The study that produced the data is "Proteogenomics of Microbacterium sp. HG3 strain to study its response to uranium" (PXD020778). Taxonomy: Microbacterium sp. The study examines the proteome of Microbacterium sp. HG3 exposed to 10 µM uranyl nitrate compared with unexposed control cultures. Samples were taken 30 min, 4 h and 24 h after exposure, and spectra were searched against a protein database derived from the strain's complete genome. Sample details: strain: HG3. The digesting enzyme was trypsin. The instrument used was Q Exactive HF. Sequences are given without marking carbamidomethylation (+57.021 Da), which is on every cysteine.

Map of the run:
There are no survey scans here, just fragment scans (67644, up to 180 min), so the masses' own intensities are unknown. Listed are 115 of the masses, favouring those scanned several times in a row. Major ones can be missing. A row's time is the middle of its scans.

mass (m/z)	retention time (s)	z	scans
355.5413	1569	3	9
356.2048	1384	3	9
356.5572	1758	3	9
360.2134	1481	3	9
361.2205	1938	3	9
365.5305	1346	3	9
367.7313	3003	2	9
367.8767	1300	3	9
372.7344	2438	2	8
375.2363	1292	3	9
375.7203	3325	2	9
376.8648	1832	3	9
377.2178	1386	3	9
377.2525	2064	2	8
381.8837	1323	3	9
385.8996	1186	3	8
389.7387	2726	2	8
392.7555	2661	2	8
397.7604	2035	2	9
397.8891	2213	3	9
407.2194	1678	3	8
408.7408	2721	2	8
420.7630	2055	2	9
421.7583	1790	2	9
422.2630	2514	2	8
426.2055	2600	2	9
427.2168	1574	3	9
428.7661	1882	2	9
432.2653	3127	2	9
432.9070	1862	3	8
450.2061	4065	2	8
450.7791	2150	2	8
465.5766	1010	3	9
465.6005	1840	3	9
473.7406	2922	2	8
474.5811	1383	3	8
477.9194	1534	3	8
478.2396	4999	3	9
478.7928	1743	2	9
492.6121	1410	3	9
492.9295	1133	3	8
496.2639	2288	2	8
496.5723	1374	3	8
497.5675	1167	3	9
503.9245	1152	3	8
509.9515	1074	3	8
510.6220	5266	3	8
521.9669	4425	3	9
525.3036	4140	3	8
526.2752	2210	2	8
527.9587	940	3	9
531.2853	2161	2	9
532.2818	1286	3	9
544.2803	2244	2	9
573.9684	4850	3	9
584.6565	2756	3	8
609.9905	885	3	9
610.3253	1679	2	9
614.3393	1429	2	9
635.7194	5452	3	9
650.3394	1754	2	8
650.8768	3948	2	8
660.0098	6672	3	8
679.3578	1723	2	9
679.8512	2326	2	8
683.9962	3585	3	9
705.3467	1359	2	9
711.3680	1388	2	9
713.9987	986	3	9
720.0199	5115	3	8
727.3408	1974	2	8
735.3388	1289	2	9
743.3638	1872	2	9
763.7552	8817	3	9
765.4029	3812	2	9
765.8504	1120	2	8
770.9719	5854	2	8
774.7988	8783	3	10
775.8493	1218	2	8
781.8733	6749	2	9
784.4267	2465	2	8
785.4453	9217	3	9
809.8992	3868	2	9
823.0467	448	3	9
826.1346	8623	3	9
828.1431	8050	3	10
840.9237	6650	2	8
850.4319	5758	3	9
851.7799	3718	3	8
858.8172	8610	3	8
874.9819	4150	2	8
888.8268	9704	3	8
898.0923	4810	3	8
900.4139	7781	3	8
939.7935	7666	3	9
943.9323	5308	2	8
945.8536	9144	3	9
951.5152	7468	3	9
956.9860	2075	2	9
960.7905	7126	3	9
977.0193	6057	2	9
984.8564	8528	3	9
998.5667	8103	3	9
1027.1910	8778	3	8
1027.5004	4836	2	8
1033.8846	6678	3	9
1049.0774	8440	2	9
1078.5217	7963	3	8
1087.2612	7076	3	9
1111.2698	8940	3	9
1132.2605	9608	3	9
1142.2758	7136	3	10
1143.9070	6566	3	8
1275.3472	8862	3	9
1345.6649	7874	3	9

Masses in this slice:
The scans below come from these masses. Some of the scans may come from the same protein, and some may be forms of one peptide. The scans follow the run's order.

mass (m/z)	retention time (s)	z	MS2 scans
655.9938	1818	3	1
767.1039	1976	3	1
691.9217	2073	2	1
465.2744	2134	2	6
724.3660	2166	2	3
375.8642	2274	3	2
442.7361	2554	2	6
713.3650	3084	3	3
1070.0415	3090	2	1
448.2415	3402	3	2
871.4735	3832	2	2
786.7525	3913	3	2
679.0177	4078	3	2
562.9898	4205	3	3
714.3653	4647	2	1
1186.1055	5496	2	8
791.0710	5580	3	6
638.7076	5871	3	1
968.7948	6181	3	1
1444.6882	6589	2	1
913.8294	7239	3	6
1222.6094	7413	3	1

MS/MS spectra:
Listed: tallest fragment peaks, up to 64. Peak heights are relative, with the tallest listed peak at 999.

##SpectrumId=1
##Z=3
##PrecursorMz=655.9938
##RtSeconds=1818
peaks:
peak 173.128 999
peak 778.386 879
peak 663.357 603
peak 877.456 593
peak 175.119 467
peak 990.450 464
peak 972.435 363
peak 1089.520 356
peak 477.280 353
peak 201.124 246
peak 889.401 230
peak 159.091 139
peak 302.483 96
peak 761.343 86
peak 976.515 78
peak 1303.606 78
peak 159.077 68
Leading candidate: SISDRSDAGTVVDWSSKR
Confidence: 99%
Matched peaks: internal-GT at 159.08, W immonium at 159.09, a2+ at 173.13, y1+ at 175.12, b2+ at 201.12, y4+ at 477.28, y5+ at 663.36, b7+ at 761.34, y6+ at 778.39, y7+ at 877.46, b9+ at 889.40, b10-H2O+ at 972.44, y8+ at 976.52, b10+ at 990.45, b11+ at 1089.52, b13+ at 1303.61

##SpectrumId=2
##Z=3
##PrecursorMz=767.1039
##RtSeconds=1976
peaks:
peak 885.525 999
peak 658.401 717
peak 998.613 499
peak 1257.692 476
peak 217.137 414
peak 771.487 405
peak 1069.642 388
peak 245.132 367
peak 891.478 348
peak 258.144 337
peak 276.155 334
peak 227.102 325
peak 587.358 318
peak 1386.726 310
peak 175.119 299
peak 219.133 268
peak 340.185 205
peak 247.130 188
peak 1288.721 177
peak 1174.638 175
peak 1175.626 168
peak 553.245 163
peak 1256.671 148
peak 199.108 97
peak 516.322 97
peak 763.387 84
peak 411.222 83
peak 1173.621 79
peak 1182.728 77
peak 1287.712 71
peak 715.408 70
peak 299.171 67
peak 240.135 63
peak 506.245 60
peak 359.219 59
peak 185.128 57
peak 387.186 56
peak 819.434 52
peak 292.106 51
Leading candidate: GDHSRPLKPEIAINLAAVNKR
Confidence: 99%
Protein: NAD(P)H-quinone dehydrogenase (F6W70_15255, A0AAD3ZYS6, Microbacterium maritypicum)
Matched peaks: y1+ at 175.12, internal-IA at 185.13, internal-PE-CO at 199.11, internal-PE at 227.10, b3-H2O+ at 292.11, internal-AIN at 299.17, internal-PEI at 340.19, internal-PEIA at 411.22, y4+ at 516.32, b5+ at 553.25, y5+ at 587.36, y6+ at 658.40, b7+ at 763.39, y7+ at 771.49, y8+ at 885.53, b8+ at 891.48, y9+ at 998.61, y10+ at 1069.64, y11+ at 1182.73

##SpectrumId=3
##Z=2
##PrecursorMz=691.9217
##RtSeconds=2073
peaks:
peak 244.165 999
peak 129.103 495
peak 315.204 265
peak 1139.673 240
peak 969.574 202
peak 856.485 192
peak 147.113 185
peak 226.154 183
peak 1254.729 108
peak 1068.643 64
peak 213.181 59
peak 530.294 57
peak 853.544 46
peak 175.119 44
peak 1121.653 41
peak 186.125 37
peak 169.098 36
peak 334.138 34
Leading candidate: KGSGTVIGGVIVAPK
Confidence: 99%
Protein: NAD(P)H-quinone dehydrogenase (F6W70_15255, A0AAD3ZYS6, Microbacterium maritypicum)
Matched peaks: y1-H2O+ at 129.10, y1+ at 147.11, b2-NH3+ at 169.10, b2+ at 186.13, y2-H2O+ at 226.15, y2+ at 244.17, y3+ at 315.20, b6+ at 530.29, y9+ at 853.54, b10+ at 856.49, b11+ at 969.57, b12+ at 1068.64, b13-H2O+ at 1121.65, b13+ at 1139.67, y14+ at 1254.73

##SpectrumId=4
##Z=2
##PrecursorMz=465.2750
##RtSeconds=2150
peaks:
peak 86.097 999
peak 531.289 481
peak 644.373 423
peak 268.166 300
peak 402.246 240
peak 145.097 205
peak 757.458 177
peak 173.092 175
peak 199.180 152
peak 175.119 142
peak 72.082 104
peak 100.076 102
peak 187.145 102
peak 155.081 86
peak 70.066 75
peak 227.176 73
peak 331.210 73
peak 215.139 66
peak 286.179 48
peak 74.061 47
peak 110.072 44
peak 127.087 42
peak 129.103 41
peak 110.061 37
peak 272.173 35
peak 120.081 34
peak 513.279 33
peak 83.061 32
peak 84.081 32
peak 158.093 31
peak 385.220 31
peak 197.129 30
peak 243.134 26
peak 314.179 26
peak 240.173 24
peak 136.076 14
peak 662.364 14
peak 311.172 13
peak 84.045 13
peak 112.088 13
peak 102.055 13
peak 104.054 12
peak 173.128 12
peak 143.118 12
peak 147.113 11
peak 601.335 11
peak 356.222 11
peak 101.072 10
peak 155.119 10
Leading candidate: ATLLEAGVR
Confidence: 99%
Protein: NAD(P)H-quinone dehydrogenase (F6W70_15255, A0AAD3ZYS6, Microbacterium maritypicum)
Matched peaks: V immonium at 72.08, T immonium at 74.06, E-H2O immonium at 84.05, L/I immonium at 86.10, E immonium at 102.06, R-NH3 immonium at 112.09, a2+ at 145.10, b2-H2O+ at 155.08, y1-NH3+ at 158.09, b2+ at 173.09, y1+ at 175.12, internal-TL-CO at 187.15, internal-TL-H2O at 197.13, internal-LL-CO at 199.18, internal-TL at 215.14, internal-LL at 227.18, internal-LE at 243.13, b3-H2O+ at 268.17, b3+ at 286.18, y3+ at 331.21, internal-LLE at 356.22, y4-NH3+ at 385.22, y4+ at 402.25, y5-H2O+ at 513.28, y5+ at 531.29, y6+ at 644.37, y7+ at 757.46

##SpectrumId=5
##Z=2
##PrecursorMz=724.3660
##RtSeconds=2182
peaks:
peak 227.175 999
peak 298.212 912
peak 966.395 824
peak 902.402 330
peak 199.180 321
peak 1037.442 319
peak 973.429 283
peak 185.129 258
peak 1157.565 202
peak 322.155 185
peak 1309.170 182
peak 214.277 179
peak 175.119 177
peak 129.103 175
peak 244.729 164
Leading candidate: LLALAGQQSEDM[+15.9949]R
Confidence: 99%
Protein: NAD(P)H-quinone dehydrogenase (F6W70_15255, A0AAD3ZYS6, Microbacterium maritypicum)
Matched peaks: y1+ at 175.12, internal-LA at 185.13, a2+ at 199.18, b2+ at 227.18, b3+ at 298.21, y2+ at 322.16, y8-CH4SO+ at 902.40, y8+ at 966.40, y9-CH4SO+ at 973.43, y9+ at 1037.44

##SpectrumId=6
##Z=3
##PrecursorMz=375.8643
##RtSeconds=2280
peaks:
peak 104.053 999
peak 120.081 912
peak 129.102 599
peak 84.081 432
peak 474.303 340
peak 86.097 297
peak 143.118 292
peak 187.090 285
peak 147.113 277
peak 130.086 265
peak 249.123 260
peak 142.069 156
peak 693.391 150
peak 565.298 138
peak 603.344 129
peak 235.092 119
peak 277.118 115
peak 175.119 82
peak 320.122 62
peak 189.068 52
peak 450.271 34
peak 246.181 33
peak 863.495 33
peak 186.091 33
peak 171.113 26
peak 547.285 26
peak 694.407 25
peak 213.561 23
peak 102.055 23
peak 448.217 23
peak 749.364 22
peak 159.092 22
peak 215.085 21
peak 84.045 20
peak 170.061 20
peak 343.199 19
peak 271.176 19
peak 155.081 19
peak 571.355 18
Leading candidate: MMGIKDGFVK
Confidence: 99%
Protein: NAD(P)H-quinone dehydrogenase (F6W70_15255, A0AAD3ZYS6, Microbacterium maritypicum)
Matched peaks: K-NH3 immonium at 84.08, L/I immonium at 86.10, M immonium at 104.05, F immonium at 120.08, y1-H2O+ at 129.10, y1-NH3+ at 130.09, internal-GI-CO at 143.12, y1+ at 147.11, internal-GI at 171.11, internal-MG at 189.07, a2+ at 235.09, y2+ at 246.18, internal-DGF at 320.12, internal-KDGF at 448.22, y4+ at 450.27, y5-H2O+ at 547.29, y5+ at 565.30, y6+ at 693.39, y8+ at 863.50

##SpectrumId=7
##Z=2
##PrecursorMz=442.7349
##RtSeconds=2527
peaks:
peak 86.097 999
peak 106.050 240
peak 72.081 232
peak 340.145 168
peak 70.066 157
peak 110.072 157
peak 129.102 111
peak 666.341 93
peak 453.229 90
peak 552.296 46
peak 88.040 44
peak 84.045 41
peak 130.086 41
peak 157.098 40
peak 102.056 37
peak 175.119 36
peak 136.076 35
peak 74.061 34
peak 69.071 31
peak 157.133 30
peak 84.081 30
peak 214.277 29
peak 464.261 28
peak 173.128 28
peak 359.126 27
Leading candidate: AMHLVNIS
Confidence: 99%
Protein: NAD(P)H-quinone dehydrogenase (F6W70_15255, A0AAD3ZYS6, Microbacterium maritypicum)
Matched peaks: V immonium at 72.08, L/I immonium at 86.10, y1-H2O+ at 88.04, y1+ at 106.05, H immonium at 110.07, b3+ at 340.15, b4+ at 453.23, internal-HLVN at 464.26, b5+ at 552.30, b6+ at 666.34

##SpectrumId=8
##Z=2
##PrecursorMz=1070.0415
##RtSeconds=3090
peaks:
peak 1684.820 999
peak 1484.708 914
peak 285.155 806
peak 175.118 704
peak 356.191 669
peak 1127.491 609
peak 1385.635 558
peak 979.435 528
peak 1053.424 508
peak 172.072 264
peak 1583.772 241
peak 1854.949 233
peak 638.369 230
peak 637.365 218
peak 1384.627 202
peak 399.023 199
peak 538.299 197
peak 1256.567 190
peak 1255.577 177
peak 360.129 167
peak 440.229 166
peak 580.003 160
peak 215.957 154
Leading candidate: NGIAVTVVEKYSETQESGAR isolated at M+1
Confidence: 90%
Matched peaks: b2+ at 172.07, y1+ at 175.12, b3+ at 285.16, b4+ at 356.19, b6-H2O+ at 538.30, b7-H2O+ at 637.37, b7-H2O+ isotope at 638.37, y10+ at 1127.49, y11+ at 1255.58, y12+ at 1384.63, y12+ isotope at 1385.64

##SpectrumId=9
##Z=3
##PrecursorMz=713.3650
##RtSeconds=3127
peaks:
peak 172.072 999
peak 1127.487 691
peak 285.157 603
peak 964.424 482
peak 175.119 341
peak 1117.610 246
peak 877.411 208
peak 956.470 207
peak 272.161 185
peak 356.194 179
Leading candidate: NGIAVTVVEKYSETQESGAR
Confidence: 90%
Matched peaks: b2+ at 172.07, y1+ at 175.12, internal-AVT at 272.16, b3+ at 285.16, b4+ at 356.19, y8+ at 877.41, y9+ at 964.42, y10+ at 1127.49

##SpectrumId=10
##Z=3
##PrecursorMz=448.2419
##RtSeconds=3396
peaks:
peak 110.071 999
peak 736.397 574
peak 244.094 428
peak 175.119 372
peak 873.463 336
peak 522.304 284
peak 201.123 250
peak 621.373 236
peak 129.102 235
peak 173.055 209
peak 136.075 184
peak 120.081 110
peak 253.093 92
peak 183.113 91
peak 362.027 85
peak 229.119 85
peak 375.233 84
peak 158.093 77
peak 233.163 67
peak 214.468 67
Leading candidate: IDGALHDVFLSR
Confidence: 99%
Protein: Lysophospholipase (MLI01_25910, A0A4Y4B7Z5, Microbacterium maritypicum)
Matched peaks: H immonium at 110.07, F immonium at 120.08, y1-NH3+ at 158.09, internal-DG at 173.06, y1+ at 175.12, a2+ at 201.12, b2+ at 229.12, internal-DGA at 244.09, internal-HD at 253.09, y3+ at 375.23, y4+ at 522.30, y5+ at 621.37, y6+ at 736.40, y7+ at 873.46

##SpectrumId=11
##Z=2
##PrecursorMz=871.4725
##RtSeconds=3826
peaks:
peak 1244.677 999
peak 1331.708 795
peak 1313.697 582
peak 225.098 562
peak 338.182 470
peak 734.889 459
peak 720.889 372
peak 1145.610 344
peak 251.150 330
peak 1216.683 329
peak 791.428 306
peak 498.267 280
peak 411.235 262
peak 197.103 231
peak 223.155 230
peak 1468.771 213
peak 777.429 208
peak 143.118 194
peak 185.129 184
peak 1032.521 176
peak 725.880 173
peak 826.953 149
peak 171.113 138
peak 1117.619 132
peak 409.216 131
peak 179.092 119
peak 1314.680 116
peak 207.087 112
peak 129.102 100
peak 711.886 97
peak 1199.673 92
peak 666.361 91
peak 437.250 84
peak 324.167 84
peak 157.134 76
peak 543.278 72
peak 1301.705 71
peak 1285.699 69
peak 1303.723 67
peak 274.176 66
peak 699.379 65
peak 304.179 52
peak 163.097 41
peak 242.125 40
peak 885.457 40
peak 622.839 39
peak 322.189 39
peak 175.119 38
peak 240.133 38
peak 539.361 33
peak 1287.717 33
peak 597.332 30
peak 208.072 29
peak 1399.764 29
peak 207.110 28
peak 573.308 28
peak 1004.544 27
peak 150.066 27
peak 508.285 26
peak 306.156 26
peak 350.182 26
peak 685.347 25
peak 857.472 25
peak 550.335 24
Leading candidate: GLEKDRWFLVSHIAA
Confidence: 99%
Protein: DNA starvation/stationary phase protection protein (NMQ05_09340, A0ACD4B1F5, Microbacterium maritypicum)
Matched peaks: a2+ at 143.12, internal-IA-CO at 157.13, b2+ at 171.11, internal-IA at 185.13, internal-SH-CO at 197.10, internal-SH-H2O at 207.09, internal-HI-CO at 223.16, internal-SH at 225.10, internal-HI at 251.15, y3+ at 274.18, internal-VSH-H2O at 306.16, internal-HIA at 322.19, internal-VSH at 324.17, internal-SHI at 338.18, internal-SHIA at 409.22, y4+ at 411.24, internal-LVSH at 437.25, y5+ at 498.27, b5+ at 543.28, b9++ at 573.31, y6+ at 597.33, b10++ at 622.84, b11++ at 666.36, b6+ at 699.38, b12-H2O++ at 725.88, b12++ at 734.89, b13++ at 791.43, b14++ at 826.95, b7+ at 885.46, b8+ at 1032.52, a9+ at 1117.62, b9+ at 1145.61, y10+ at 1199.67, a10+ at 1216.68, b10+ at 1244.68, a11+ at 1303.72, b11-H2O+ at 1313.70, y11+ at 1314.68, b11+ at 1331.71, b12+ at 1468.77

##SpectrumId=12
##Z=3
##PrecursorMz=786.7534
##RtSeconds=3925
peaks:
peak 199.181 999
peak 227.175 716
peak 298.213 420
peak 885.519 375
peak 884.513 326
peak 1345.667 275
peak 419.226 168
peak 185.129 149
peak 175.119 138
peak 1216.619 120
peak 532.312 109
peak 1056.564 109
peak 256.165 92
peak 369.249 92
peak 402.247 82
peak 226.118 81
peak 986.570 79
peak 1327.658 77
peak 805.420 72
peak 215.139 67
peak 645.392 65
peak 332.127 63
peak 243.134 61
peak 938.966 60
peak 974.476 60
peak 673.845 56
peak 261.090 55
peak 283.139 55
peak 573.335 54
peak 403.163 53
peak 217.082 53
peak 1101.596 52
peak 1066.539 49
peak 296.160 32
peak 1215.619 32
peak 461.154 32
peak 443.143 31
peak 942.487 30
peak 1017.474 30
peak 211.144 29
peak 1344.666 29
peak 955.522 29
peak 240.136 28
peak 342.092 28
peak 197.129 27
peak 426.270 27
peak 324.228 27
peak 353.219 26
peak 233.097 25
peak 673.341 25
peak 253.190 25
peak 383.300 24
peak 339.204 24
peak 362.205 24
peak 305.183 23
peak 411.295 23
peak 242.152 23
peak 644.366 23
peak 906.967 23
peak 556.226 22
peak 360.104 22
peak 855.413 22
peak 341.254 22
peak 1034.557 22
Relative to scan 5, this peptide measures about 910.52 Da heavier. Recurring here: that scan's b2+, b3+ and y1+.
Leading candidate: LLALAGQQSEDM[+15.9949]RATLLEAGVR
Confidence: 90%
Protein: NAD(P)H-quinone dehydrogenase (F6W70_15255, A0AAD3ZYS6, Microbacterium maritypicum)
Matched peaks: y1+ at 175.12, internal-LA at 185.13, internal-TL-H2O at 197.13, a2+ at 199.18, internal-TL at 215.14, internal-SE at 217.08, b2+ at 227.18, internal-LAG at 242.15, internal-LE at 243.13, internal-ALA at 256.17, b3+ at 298.21, internal-LALA at 369.25, a4+ at 383.30, y4+ at 402.25, b4+ at 411.30, y6+ at 644.37, y17-CH4SO++ at 906.97, y17++ at 938.97, y18-CH4SO++ at 942.49, y18++ at 974.48, y20++ at 1066.54
Probable co-eluting peptide: IIEDDTPAALIGGTGK, charge 2, m/z 785.92; its peaks: y3+ at 305.18, y4+ at 362.21, y5+ at 419.23, y6+ at 532.31, y7+ at 645.39, b8+ at 855.41, y13+ at 1215.62, y14+ at 1344.67

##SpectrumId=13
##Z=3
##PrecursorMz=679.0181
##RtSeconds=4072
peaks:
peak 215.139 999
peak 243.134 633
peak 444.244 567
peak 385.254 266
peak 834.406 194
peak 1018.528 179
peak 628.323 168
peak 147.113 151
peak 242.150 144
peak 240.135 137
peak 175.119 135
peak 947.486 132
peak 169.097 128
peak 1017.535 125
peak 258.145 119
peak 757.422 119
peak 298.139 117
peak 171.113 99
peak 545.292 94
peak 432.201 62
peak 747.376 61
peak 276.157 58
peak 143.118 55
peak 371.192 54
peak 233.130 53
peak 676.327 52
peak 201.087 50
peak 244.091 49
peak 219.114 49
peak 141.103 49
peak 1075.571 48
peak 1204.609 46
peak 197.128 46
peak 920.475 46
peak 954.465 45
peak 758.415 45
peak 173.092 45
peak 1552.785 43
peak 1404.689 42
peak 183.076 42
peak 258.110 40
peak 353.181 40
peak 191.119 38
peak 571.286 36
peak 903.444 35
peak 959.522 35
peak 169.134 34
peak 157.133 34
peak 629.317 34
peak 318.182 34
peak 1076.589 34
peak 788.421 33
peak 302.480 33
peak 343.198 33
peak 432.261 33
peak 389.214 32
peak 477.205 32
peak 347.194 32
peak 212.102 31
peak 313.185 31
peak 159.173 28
Leading candidate: IEAGLFAEEKLSAMTPAEK
Confidence: 99%
Matched peaks: internal-PA-CO at 141.10, internal-GL-CO at 143.12, y1+ at 147.11, internal-PA at 169.10, internal-GL at 171.11, internal-EA-CO at 173.09, internal-EA-H2O at 183.08, internal-FA-CO at 191.12, internal-EA at 201.09, a2+ at 215.14, internal-FA at 219.11, internal-AGL at 242.15, b2+ at 243.13, internal-EAG at 258.11, y2-H2O+ at 258.15, y2+ at 276.16, internal-PAE at 298.14, internal-GLF at 318.18, a4+ at 343.20, y3+ at 347.19, b4-H2O+ at 353.18, b4+ at 371.19, y4+ at 444.24, y5+ at 545.29, y6+ at 676.33, y7+ at 747.38, y8+ at 834.41, y9+ at 947.49, y10+ at 1075.57, y11+ at 1204.61, y13+ at 1404.69

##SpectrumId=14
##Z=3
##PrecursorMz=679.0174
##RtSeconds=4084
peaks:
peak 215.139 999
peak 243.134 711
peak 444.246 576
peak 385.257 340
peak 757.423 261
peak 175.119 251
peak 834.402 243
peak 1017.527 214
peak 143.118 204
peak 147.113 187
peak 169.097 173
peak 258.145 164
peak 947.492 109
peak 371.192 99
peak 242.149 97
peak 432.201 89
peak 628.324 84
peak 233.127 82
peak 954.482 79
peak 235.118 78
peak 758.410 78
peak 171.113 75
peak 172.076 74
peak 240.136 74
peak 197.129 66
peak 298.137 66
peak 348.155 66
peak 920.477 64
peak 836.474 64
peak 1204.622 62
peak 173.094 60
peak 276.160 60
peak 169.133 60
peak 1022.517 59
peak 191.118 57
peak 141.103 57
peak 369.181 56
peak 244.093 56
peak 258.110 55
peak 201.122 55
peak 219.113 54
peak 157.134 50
The same precursor as scan 13 and at about the same time. The peaks in common include that scan's b2+, b4+, y1+, y2+, y4+, y8+, y9+ and y11+.
Leading candidate: IEAGLFAEEKLSAMTPAEK
Confidence: 90%
Matched peaks: internal-PA-CO at 141.10, internal-GL-CO at 143.12, y1+ at 147.11, internal-PA at 169.10, internal-GL at 171.11, internal-FA-CO at 191.12, internal-LS at 201.12, a2+ at 215.14, internal-FA at 219.11, internal-AGL at 242.15, b2+ at 243.13, internal-EAG at 258.11, y2-H2O+ at 258.15, y2+ at 276.16, internal-FAE at 348.16, b4+ at 371.19, y4+ at 444.25, y8+ at 834.40, y9+ at 947.49, y11+ at 1204.62

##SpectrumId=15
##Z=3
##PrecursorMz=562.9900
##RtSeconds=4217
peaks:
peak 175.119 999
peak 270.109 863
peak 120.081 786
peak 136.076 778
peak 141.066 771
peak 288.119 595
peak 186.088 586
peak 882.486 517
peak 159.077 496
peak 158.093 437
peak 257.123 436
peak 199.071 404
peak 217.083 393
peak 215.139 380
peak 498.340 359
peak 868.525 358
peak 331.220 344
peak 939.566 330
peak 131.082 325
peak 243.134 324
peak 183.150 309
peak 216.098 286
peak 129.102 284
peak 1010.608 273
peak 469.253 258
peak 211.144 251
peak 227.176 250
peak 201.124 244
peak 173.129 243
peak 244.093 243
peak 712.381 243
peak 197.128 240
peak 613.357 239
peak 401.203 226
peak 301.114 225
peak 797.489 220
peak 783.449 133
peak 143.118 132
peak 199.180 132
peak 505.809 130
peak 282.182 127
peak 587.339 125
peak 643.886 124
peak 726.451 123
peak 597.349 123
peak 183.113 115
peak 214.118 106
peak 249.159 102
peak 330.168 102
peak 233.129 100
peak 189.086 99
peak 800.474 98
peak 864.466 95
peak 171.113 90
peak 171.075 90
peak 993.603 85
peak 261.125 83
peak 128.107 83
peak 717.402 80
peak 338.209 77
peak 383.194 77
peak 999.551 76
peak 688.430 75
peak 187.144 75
Leading candidate: ASELIYPIAVAVERR
Confidence: 99%
Protein: NAD(P)H-quinone dehydrogenase (F6W70_15255, A0AAD3ZYS6, Microbacterium maritypicum)
Matched peaks: a2+ at 131.08, Y immonium at 136.08, b2-H2O+ at 141.07, y1-NH3+ at 158.09, b2+ at 159.08, y1+ at 175.12, b3-H2O+ at 270.11, internal-PIA at 282.18, b3+ at 288.12, internal-SEL at 330.17, y2+ at 331.22, b4-H2O+ at 383.19, b4+ at 401.20, y9++ at 505.81, y10++ at 587.34, y11++ at 643.89, y7-NH3+ at 783.45, y7+ at 800.47, y9+ at 1010.61

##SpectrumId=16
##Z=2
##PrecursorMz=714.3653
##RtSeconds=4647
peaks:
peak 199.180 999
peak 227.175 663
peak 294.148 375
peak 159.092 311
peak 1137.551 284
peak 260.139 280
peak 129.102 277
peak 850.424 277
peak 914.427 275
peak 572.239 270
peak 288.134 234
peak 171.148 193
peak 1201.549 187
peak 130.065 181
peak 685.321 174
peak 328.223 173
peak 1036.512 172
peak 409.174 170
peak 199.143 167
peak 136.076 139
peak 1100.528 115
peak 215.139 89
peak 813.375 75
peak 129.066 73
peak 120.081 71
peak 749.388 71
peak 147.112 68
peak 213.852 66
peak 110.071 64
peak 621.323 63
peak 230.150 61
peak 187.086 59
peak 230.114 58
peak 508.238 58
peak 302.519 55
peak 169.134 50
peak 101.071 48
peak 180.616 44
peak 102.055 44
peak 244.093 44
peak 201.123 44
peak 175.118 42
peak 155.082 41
Leading candidate: ILTWTQLYDM[+15.9949]K
Confidence: 99%
Protein: NAD(P)H-quinone dehydrogenase (F6W70_15255, A0AAD3ZYS6, Microbacterium maritypicum)
Matched peaks: Q immonium at 101.07, y1-H2O+ at 129.10, Y immonium at 136.08, y1+ at 147.11, W immonium at 159.09, a2+ at 199.18, internal-LT at 215.14, b2+ at 227.18, internal-TQ at 230.11, y2-CH4SO+ at 230.15, internal-TW-CO at 260.14, internal-TW at 288.13, y2+ at 294.15, b3+ at 328.22, y3+ at 409.17, y4-CH4SO+ at 508.24, y4+ at 572.24, y5-CH4SO+ at 621.32, y5+ at 685.32, y6+ at 813.38, y7-CH4SO+ at 850.42, y7+ at 914.43, y8-CH4SO+ at 1036.51, y9-CH4SO+ at 1137.55, y9+ at 1201.55

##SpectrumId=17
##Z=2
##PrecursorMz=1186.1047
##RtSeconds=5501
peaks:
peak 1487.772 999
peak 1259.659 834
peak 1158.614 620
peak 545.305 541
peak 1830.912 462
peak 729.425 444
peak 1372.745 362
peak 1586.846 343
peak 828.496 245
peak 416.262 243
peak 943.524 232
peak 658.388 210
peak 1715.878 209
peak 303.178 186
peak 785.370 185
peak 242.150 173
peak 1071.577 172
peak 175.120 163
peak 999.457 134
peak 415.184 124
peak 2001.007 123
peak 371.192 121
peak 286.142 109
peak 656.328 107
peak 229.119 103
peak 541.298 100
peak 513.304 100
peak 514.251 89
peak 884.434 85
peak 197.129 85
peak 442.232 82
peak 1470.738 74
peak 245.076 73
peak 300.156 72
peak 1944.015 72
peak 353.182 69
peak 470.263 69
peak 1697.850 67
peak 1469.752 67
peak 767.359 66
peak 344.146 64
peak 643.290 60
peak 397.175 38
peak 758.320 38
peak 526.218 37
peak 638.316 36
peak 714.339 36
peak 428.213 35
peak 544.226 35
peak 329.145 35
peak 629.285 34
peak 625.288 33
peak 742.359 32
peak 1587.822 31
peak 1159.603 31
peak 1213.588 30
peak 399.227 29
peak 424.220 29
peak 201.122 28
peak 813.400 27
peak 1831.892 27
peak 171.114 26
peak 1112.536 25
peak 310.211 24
Leading candidate: AAVEGLDEVDLTSQDVAIEIQR
Confidence: 99%
Protein: DNA starvation/stationary phase protection protein (NMQ05_09340, A0ACD4B1F5, Microbacterium maritypicum)
Matched peaks: internal-AV at 171.11, y1+ at 175.12, internal-VE-CO at 201.12, internal-VE at 229.12, b3+ at 242.15, internal-DE at 245.08, internal-VEG at 286.14, internal-AVE at 300.16, y2+ at 303.18, internal-DEV at 344.15, b4-H2O+ at 353.18, b4+ at 371.19, internal-VEGL at 399.23, internal-EGLD at 415.18, y3+ at 416.26, b5+ at 428.21, a6+ at 513.30, b6+ at 541.30, y4+ at 545.31, b7-H2O+ at 638.32, b7+ at 656.33, y5+ at 658.39, y6+ at 729.43, b8-H2O+ at 767.36, b8+ at 785.37, y7+ at 828.50, b9+ at 884.43, y8+ at 943.52, b10+ at 999.46, y9+ at 1071.58, b11+ at 1112.54, y10+ at 1158.61, b12+ at 1213.59, y11+ at 1259.66, y12+ at 1372.75, y13-H2O+ at 1469.75, y13-NH3+ at 1470.74, y13+ at 1487.77, y14+ at 1586.85, y15-H2O+ at 1697.85, y15+ at 1715.88, y16+ at 1830.91, y17+ at 1944.02, y18+ at 2001.01

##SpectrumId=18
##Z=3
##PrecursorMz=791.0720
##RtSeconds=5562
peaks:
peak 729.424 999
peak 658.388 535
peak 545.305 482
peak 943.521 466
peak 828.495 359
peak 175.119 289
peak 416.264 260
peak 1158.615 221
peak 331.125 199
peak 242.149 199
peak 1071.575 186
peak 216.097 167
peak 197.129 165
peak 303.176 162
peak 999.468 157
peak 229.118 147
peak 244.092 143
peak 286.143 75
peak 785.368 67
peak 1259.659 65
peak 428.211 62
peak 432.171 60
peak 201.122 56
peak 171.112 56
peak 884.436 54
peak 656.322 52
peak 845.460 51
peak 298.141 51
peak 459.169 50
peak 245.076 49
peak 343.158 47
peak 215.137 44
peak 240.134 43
Same neutral mass as scan 17, at another charge. The peaks in common include that scan's y4+, y5+, y6+, y7+, y8+, y9+, y10+ and y11+.
Leading candidate: AAVEGLDEVDLTSQDVAIEIQR
Confidence: 99%
Protein: DNA starvation/stationary phase protection protein (NMQ05_09340, A0ACD4B1F5, Microbacterium maritypicum)
Matched peaks: internal-AV at 171.11, y1+ at 175.12, internal-LT-H2O at 197.13, internal-VE-CO at 201.12, internal-LT at 215.14, internal-SQ at 216.10, internal-VE at 229.12, b3+ at 242.15, internal-QD at 244.09, internal-DE at 245.08, y2+ at 303.18, internal-SQD at 331.13, internal-QDV at 343.16, y3+ at 416.26, b5+ at 428.21, internal-TSQD at 432.17, internal-DEVD at 459.17, y4+ at 545.31, b7+ at 656.32, y5+ at 658.39, y6+ at 729.42, b8+ at 785.37, y7+ at 828.50, b9+ at 884.44, y8+ at 943.52, b10+ at 999.47, y9+ at 1071.58, y10+ at 1158.62, y11+ at 1259.66

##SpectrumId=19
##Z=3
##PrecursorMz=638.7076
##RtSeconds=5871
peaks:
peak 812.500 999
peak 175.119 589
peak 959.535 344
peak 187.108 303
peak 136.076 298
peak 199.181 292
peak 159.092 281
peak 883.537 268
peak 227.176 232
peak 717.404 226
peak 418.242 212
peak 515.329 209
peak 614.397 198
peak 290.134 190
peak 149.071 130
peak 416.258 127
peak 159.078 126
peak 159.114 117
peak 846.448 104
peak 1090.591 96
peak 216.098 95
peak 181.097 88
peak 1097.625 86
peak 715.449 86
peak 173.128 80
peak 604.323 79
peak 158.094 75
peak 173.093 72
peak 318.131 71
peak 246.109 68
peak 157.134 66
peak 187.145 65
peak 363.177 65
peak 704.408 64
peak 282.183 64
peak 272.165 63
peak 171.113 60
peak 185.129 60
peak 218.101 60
Leading candidate: ILAATAYLDVAPTVVAVAR
Confidence: 99%
Matched peaks: Y immonium at 136.08, internal-LA-CO at 157.13, y1-NH3+ at 158.09, internal-VA at 171.11, internal-AT at 173.09, y1+ at 175.12, internal-LA at 185.13, a2+ at 199.18, b2+ at 227.18, y4+ at 416.26, y5+ at 515.33, y6+ at 614.40, b7+ at 704.41, y7+ at 715.45, y8+ at 812.50, y9+ at 883.54, y11+ at 1097.63

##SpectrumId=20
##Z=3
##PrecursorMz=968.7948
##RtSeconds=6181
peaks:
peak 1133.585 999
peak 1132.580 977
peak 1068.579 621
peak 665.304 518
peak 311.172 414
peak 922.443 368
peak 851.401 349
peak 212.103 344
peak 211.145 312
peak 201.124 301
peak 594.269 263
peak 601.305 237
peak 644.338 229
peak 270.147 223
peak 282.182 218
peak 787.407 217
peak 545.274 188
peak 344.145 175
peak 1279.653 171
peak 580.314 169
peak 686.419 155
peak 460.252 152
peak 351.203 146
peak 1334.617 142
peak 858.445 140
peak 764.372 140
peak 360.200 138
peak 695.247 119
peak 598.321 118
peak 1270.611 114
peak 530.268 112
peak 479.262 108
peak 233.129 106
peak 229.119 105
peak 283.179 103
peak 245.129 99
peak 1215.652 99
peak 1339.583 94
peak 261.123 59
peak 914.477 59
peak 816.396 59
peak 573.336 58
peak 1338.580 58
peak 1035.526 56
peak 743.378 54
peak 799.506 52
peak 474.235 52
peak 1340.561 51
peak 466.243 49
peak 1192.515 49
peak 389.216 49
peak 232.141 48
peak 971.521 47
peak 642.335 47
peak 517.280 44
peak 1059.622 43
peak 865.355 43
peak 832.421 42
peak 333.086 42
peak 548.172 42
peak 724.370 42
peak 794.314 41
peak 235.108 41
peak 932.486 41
Leading candidate: TSVPNVYAVGDCTNFFPLASVASM[+15.9949]QGR
Confidence: 90%
Protein: NAD(P)H-quinone dehydrogenase (F6W70_15255, A0AAD3ZYS6, Microbacterium maritypicum)
Matched peaks: y2+ at 232.14, b3-H2O+ at 270.15, internal-PLA at 282.18, internal-VPN at 311.17, internal-GDC at 333.09, y3+ at 360.20, internal-PNVY at 474.24, y5-CH4SO+ at 530.27, internal-PNVYA at 545.27, b6-H2O+ at 580.31, y5+ at 594.27, b6+ at 598.32, y6-CH4SO+ at 601.31, internal-PNVYAV at 644.34, y6+ at 665.30, b7-H2O+ at 743.38, y7+ at 764.37, y8-CH4SO+ at 787.41, b8+ at 832.42, y8+ at 851.40, y9-CH4SO+ at 858.45, y9+ at 922.44, y10+ at 1035.53, y11-CH4SO+ at 1068.58, y11+ at 1132.58, y11+ isotope at 1133.59, y12-CH4SO+ at 1215.65, y12+ at 1279.65

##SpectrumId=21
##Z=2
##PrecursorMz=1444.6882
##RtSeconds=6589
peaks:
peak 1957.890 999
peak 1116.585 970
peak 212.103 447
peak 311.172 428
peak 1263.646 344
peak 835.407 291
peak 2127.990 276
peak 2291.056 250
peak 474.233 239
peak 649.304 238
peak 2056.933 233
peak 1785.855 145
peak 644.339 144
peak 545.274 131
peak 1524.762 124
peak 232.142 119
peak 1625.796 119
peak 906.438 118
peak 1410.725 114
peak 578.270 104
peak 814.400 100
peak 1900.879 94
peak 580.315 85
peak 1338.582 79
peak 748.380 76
Compared with scan 20, this peptide measures about 16.00 Da lighter. Shared peaks include that scan's y2+. Shifted by that mass: scan 20's y5+ to 578.27, y6+ to 649.30, y7+ to 748.38, y8+ to 835.41, y9+ to 906.44.
Leading candidate: TSVPNVYAVGDCTNFFPLASVASMQGR
Confidence: 99%
Protein: NAD(P)H-quinone dehydrogenase (F6W70_15255, A0AAD3ZYS6, Microbacterium maritypicum)
Matched peaks: internal-PN at 212.10, y2+ at 232.14, internal-VPN at 311.17, internal-PNVY at 474.23, internal-PNVYA at 545.27, y5+ at 578.27, b6-H2O+ at 580.32, internal-PNVYAV at 644.34, y6+ at 649.30, y7+ at 748.38, b8-H2O+ at 814.40, y8+ at 835.41, y9+ at 906.44, y11+ at 1116.59, y12+ at 1263.65, y13+ at 1410.73, y14+ at 1524.76, y15+ at 1625.80, y16+ at 1785.86, y17+ at 1900.88, y18+ at 1957.89, y19+ at 2056.93, y20+ at 2127.99, y21+ at 2291.06

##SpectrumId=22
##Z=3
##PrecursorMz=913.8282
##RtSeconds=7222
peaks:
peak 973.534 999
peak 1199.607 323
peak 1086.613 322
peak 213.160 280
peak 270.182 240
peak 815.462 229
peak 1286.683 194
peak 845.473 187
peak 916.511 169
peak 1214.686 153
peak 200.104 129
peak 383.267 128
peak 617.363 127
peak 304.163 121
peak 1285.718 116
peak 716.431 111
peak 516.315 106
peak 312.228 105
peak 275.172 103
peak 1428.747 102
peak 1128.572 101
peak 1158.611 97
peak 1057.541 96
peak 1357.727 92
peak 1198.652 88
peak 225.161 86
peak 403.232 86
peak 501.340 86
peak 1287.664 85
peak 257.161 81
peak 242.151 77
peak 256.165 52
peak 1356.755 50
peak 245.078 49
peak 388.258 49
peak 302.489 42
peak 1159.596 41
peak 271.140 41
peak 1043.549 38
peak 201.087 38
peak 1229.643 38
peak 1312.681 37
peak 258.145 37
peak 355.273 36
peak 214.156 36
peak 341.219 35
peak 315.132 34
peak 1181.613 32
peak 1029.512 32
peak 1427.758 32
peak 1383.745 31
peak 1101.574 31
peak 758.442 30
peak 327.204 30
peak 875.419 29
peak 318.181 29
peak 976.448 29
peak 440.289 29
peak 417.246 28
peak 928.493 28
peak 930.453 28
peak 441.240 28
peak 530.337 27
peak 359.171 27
Leading candidate: VAVLGGGPGGYEAALAAAQLGAEVTLVER
Confidence: 99%
Protein: NAD(P)H-quinone dehydrogenase (F6W70_15255, A0AAD3ZYS6, Microbacterium maritypicum)
Matched peaks: internal-AQ at 200.10, internal-EA at 201.09, internal-VL at 213.16, internal-QL-CO at 214.16, internal-QL at 242.15, internal-AAL at 256.17, b3+ at 270.18, internal-AAQ at 271.14, y2+ at 304.16, internal-VLGG at 327.20, internal-AVLG at 341.22, a4+ at 355.27, b4+ at 383.27, y3+ at 403.23, b5+ at 440.29, y4+ at 516.32, y5+ at 617.36, y6+ at 716.43, y7+ at 845.47, y8+ at 916.51, b11+ at 928.49, y9+ at 973.53, b12+ at 1057.54, y10+ at 1086.61, b13+ at 1128.57, b14-H2O+ at 1181.61, b14+ at 1199.61, y11+ at 1214.69, y12+ at 1285.72, b15+ at 1312.68, y13+ at 1356.76, b16+ at 1383.75

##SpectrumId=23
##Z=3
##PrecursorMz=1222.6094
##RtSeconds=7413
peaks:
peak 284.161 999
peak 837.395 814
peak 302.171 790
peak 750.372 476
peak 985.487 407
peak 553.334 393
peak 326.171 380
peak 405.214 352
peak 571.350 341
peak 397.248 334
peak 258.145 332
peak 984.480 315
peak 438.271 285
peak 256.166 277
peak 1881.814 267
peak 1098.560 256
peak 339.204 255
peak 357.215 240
Leading candidate: no reliable match

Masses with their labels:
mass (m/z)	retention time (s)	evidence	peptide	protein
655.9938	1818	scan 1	SISDRSDAGTVVDWSSKR	-
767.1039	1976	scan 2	GDHSRPLKPEIAINLAAVNKR	NAD(P)H-quinone dehydrogenase (A0AAD3ZYS6)
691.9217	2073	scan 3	KGSGTVIGGVIVAPK	NAD(P)H-quinone dehydrogenase (A0AAD3ZYS6)
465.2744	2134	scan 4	ATLLEAGVR	NAD(P)H-quinone dehydrogenase (A0AAD3ZYS6)
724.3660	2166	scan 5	LLALAGQQSEDM[+15.9949]R	NAD(P)H-quinone dehydrogenase (A0AAD3ZYS6)
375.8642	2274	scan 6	MMGIKDGFVK	NAD(P)H-quinone dehydrogenase (A0AAD3ZYS6)
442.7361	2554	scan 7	AMHLVNIS	NAD(P)H-quinone dehydrogenase (A0AAD3ZYS6)
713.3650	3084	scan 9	NGIAVTVVEKYSETQESGAR	-
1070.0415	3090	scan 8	NGIAVTVVEKYSETQESGAR isolated at M+1	-
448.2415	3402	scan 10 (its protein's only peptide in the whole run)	IDGALHDVFLSR	Lysophospholipase (A0A4Y4B7Z5) (rests on one peptide)
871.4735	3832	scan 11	GLEKDRWFLVSHIAA	DNA starvation/stationary phase protection protein (A0ACD4B1F5)
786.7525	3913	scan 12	LLALAGQQSEDM[+15.9949]RATLLEAGVR	NAD(P)H-quinone dehydrogenase (A0AAD3ZYS6)
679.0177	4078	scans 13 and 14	IEAGLFAEEKLSAMTPAEK	-
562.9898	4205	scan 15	ASELIYPIAVAVERR	NAD(P)H-quinone dehydrogenase (A0AAD3ZYS6)
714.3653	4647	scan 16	ILTWTQLYDM[+15.9949]K	NAD(P)H-quinone dehydrogenase (A0AAD3ZYS6)
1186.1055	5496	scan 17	AAVEGLDEVDLTSQDVAIEIQR	DNA starvation/stationary phase protection protein (A0ACD4B1F5)
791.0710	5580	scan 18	AAVEGLDEVDLTSQDVAIEIQR	DNA starvation/stationary phase protection protein (A0ACD4B1F5)
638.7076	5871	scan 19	ILAATAYLDVAPTVVAVAR	-
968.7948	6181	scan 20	TSVPNVYAVGDCTNFFPLASVASM[+15.9949]QGR	NAD(P)H-quinone dehydrogenase (A0AAD3ZYS6)
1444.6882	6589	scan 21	TSVPNVYAVGDCTNFFPLASVASMQGR	NAD(P)H-quinone dehydrogenase (A0AAD3ZYS6)
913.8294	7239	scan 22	VAVLGGGPGGYEAALAAAQLGAEVTLVER	NAD(P)H-quinone dehydrogenase (A0AAD3ZYS6)
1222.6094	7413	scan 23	unassigned	-

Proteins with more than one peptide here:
- Scans 2, 3, 4, 5, 6, 7, 12, 15, 16, 20, 21 and 22: 11 peptides of NAD(P)H-quinone dehydrogenase (F6W70_15255, A0AAD3ZYS6, Microbacterium maritypicum). These scans cover residues 15-43, 85-127, 181-191, 319-345, 406-415, 420-449 and 475-482 of its 482 residues.
- Scans 11, 17 and 18: 2 peptides of DNA starvation/stationary phase protection protein (NMQ05_09340, A0ACD4B1F5, Microbacterium maritypicum). These scans cover residues 125-161 of its 161 residues.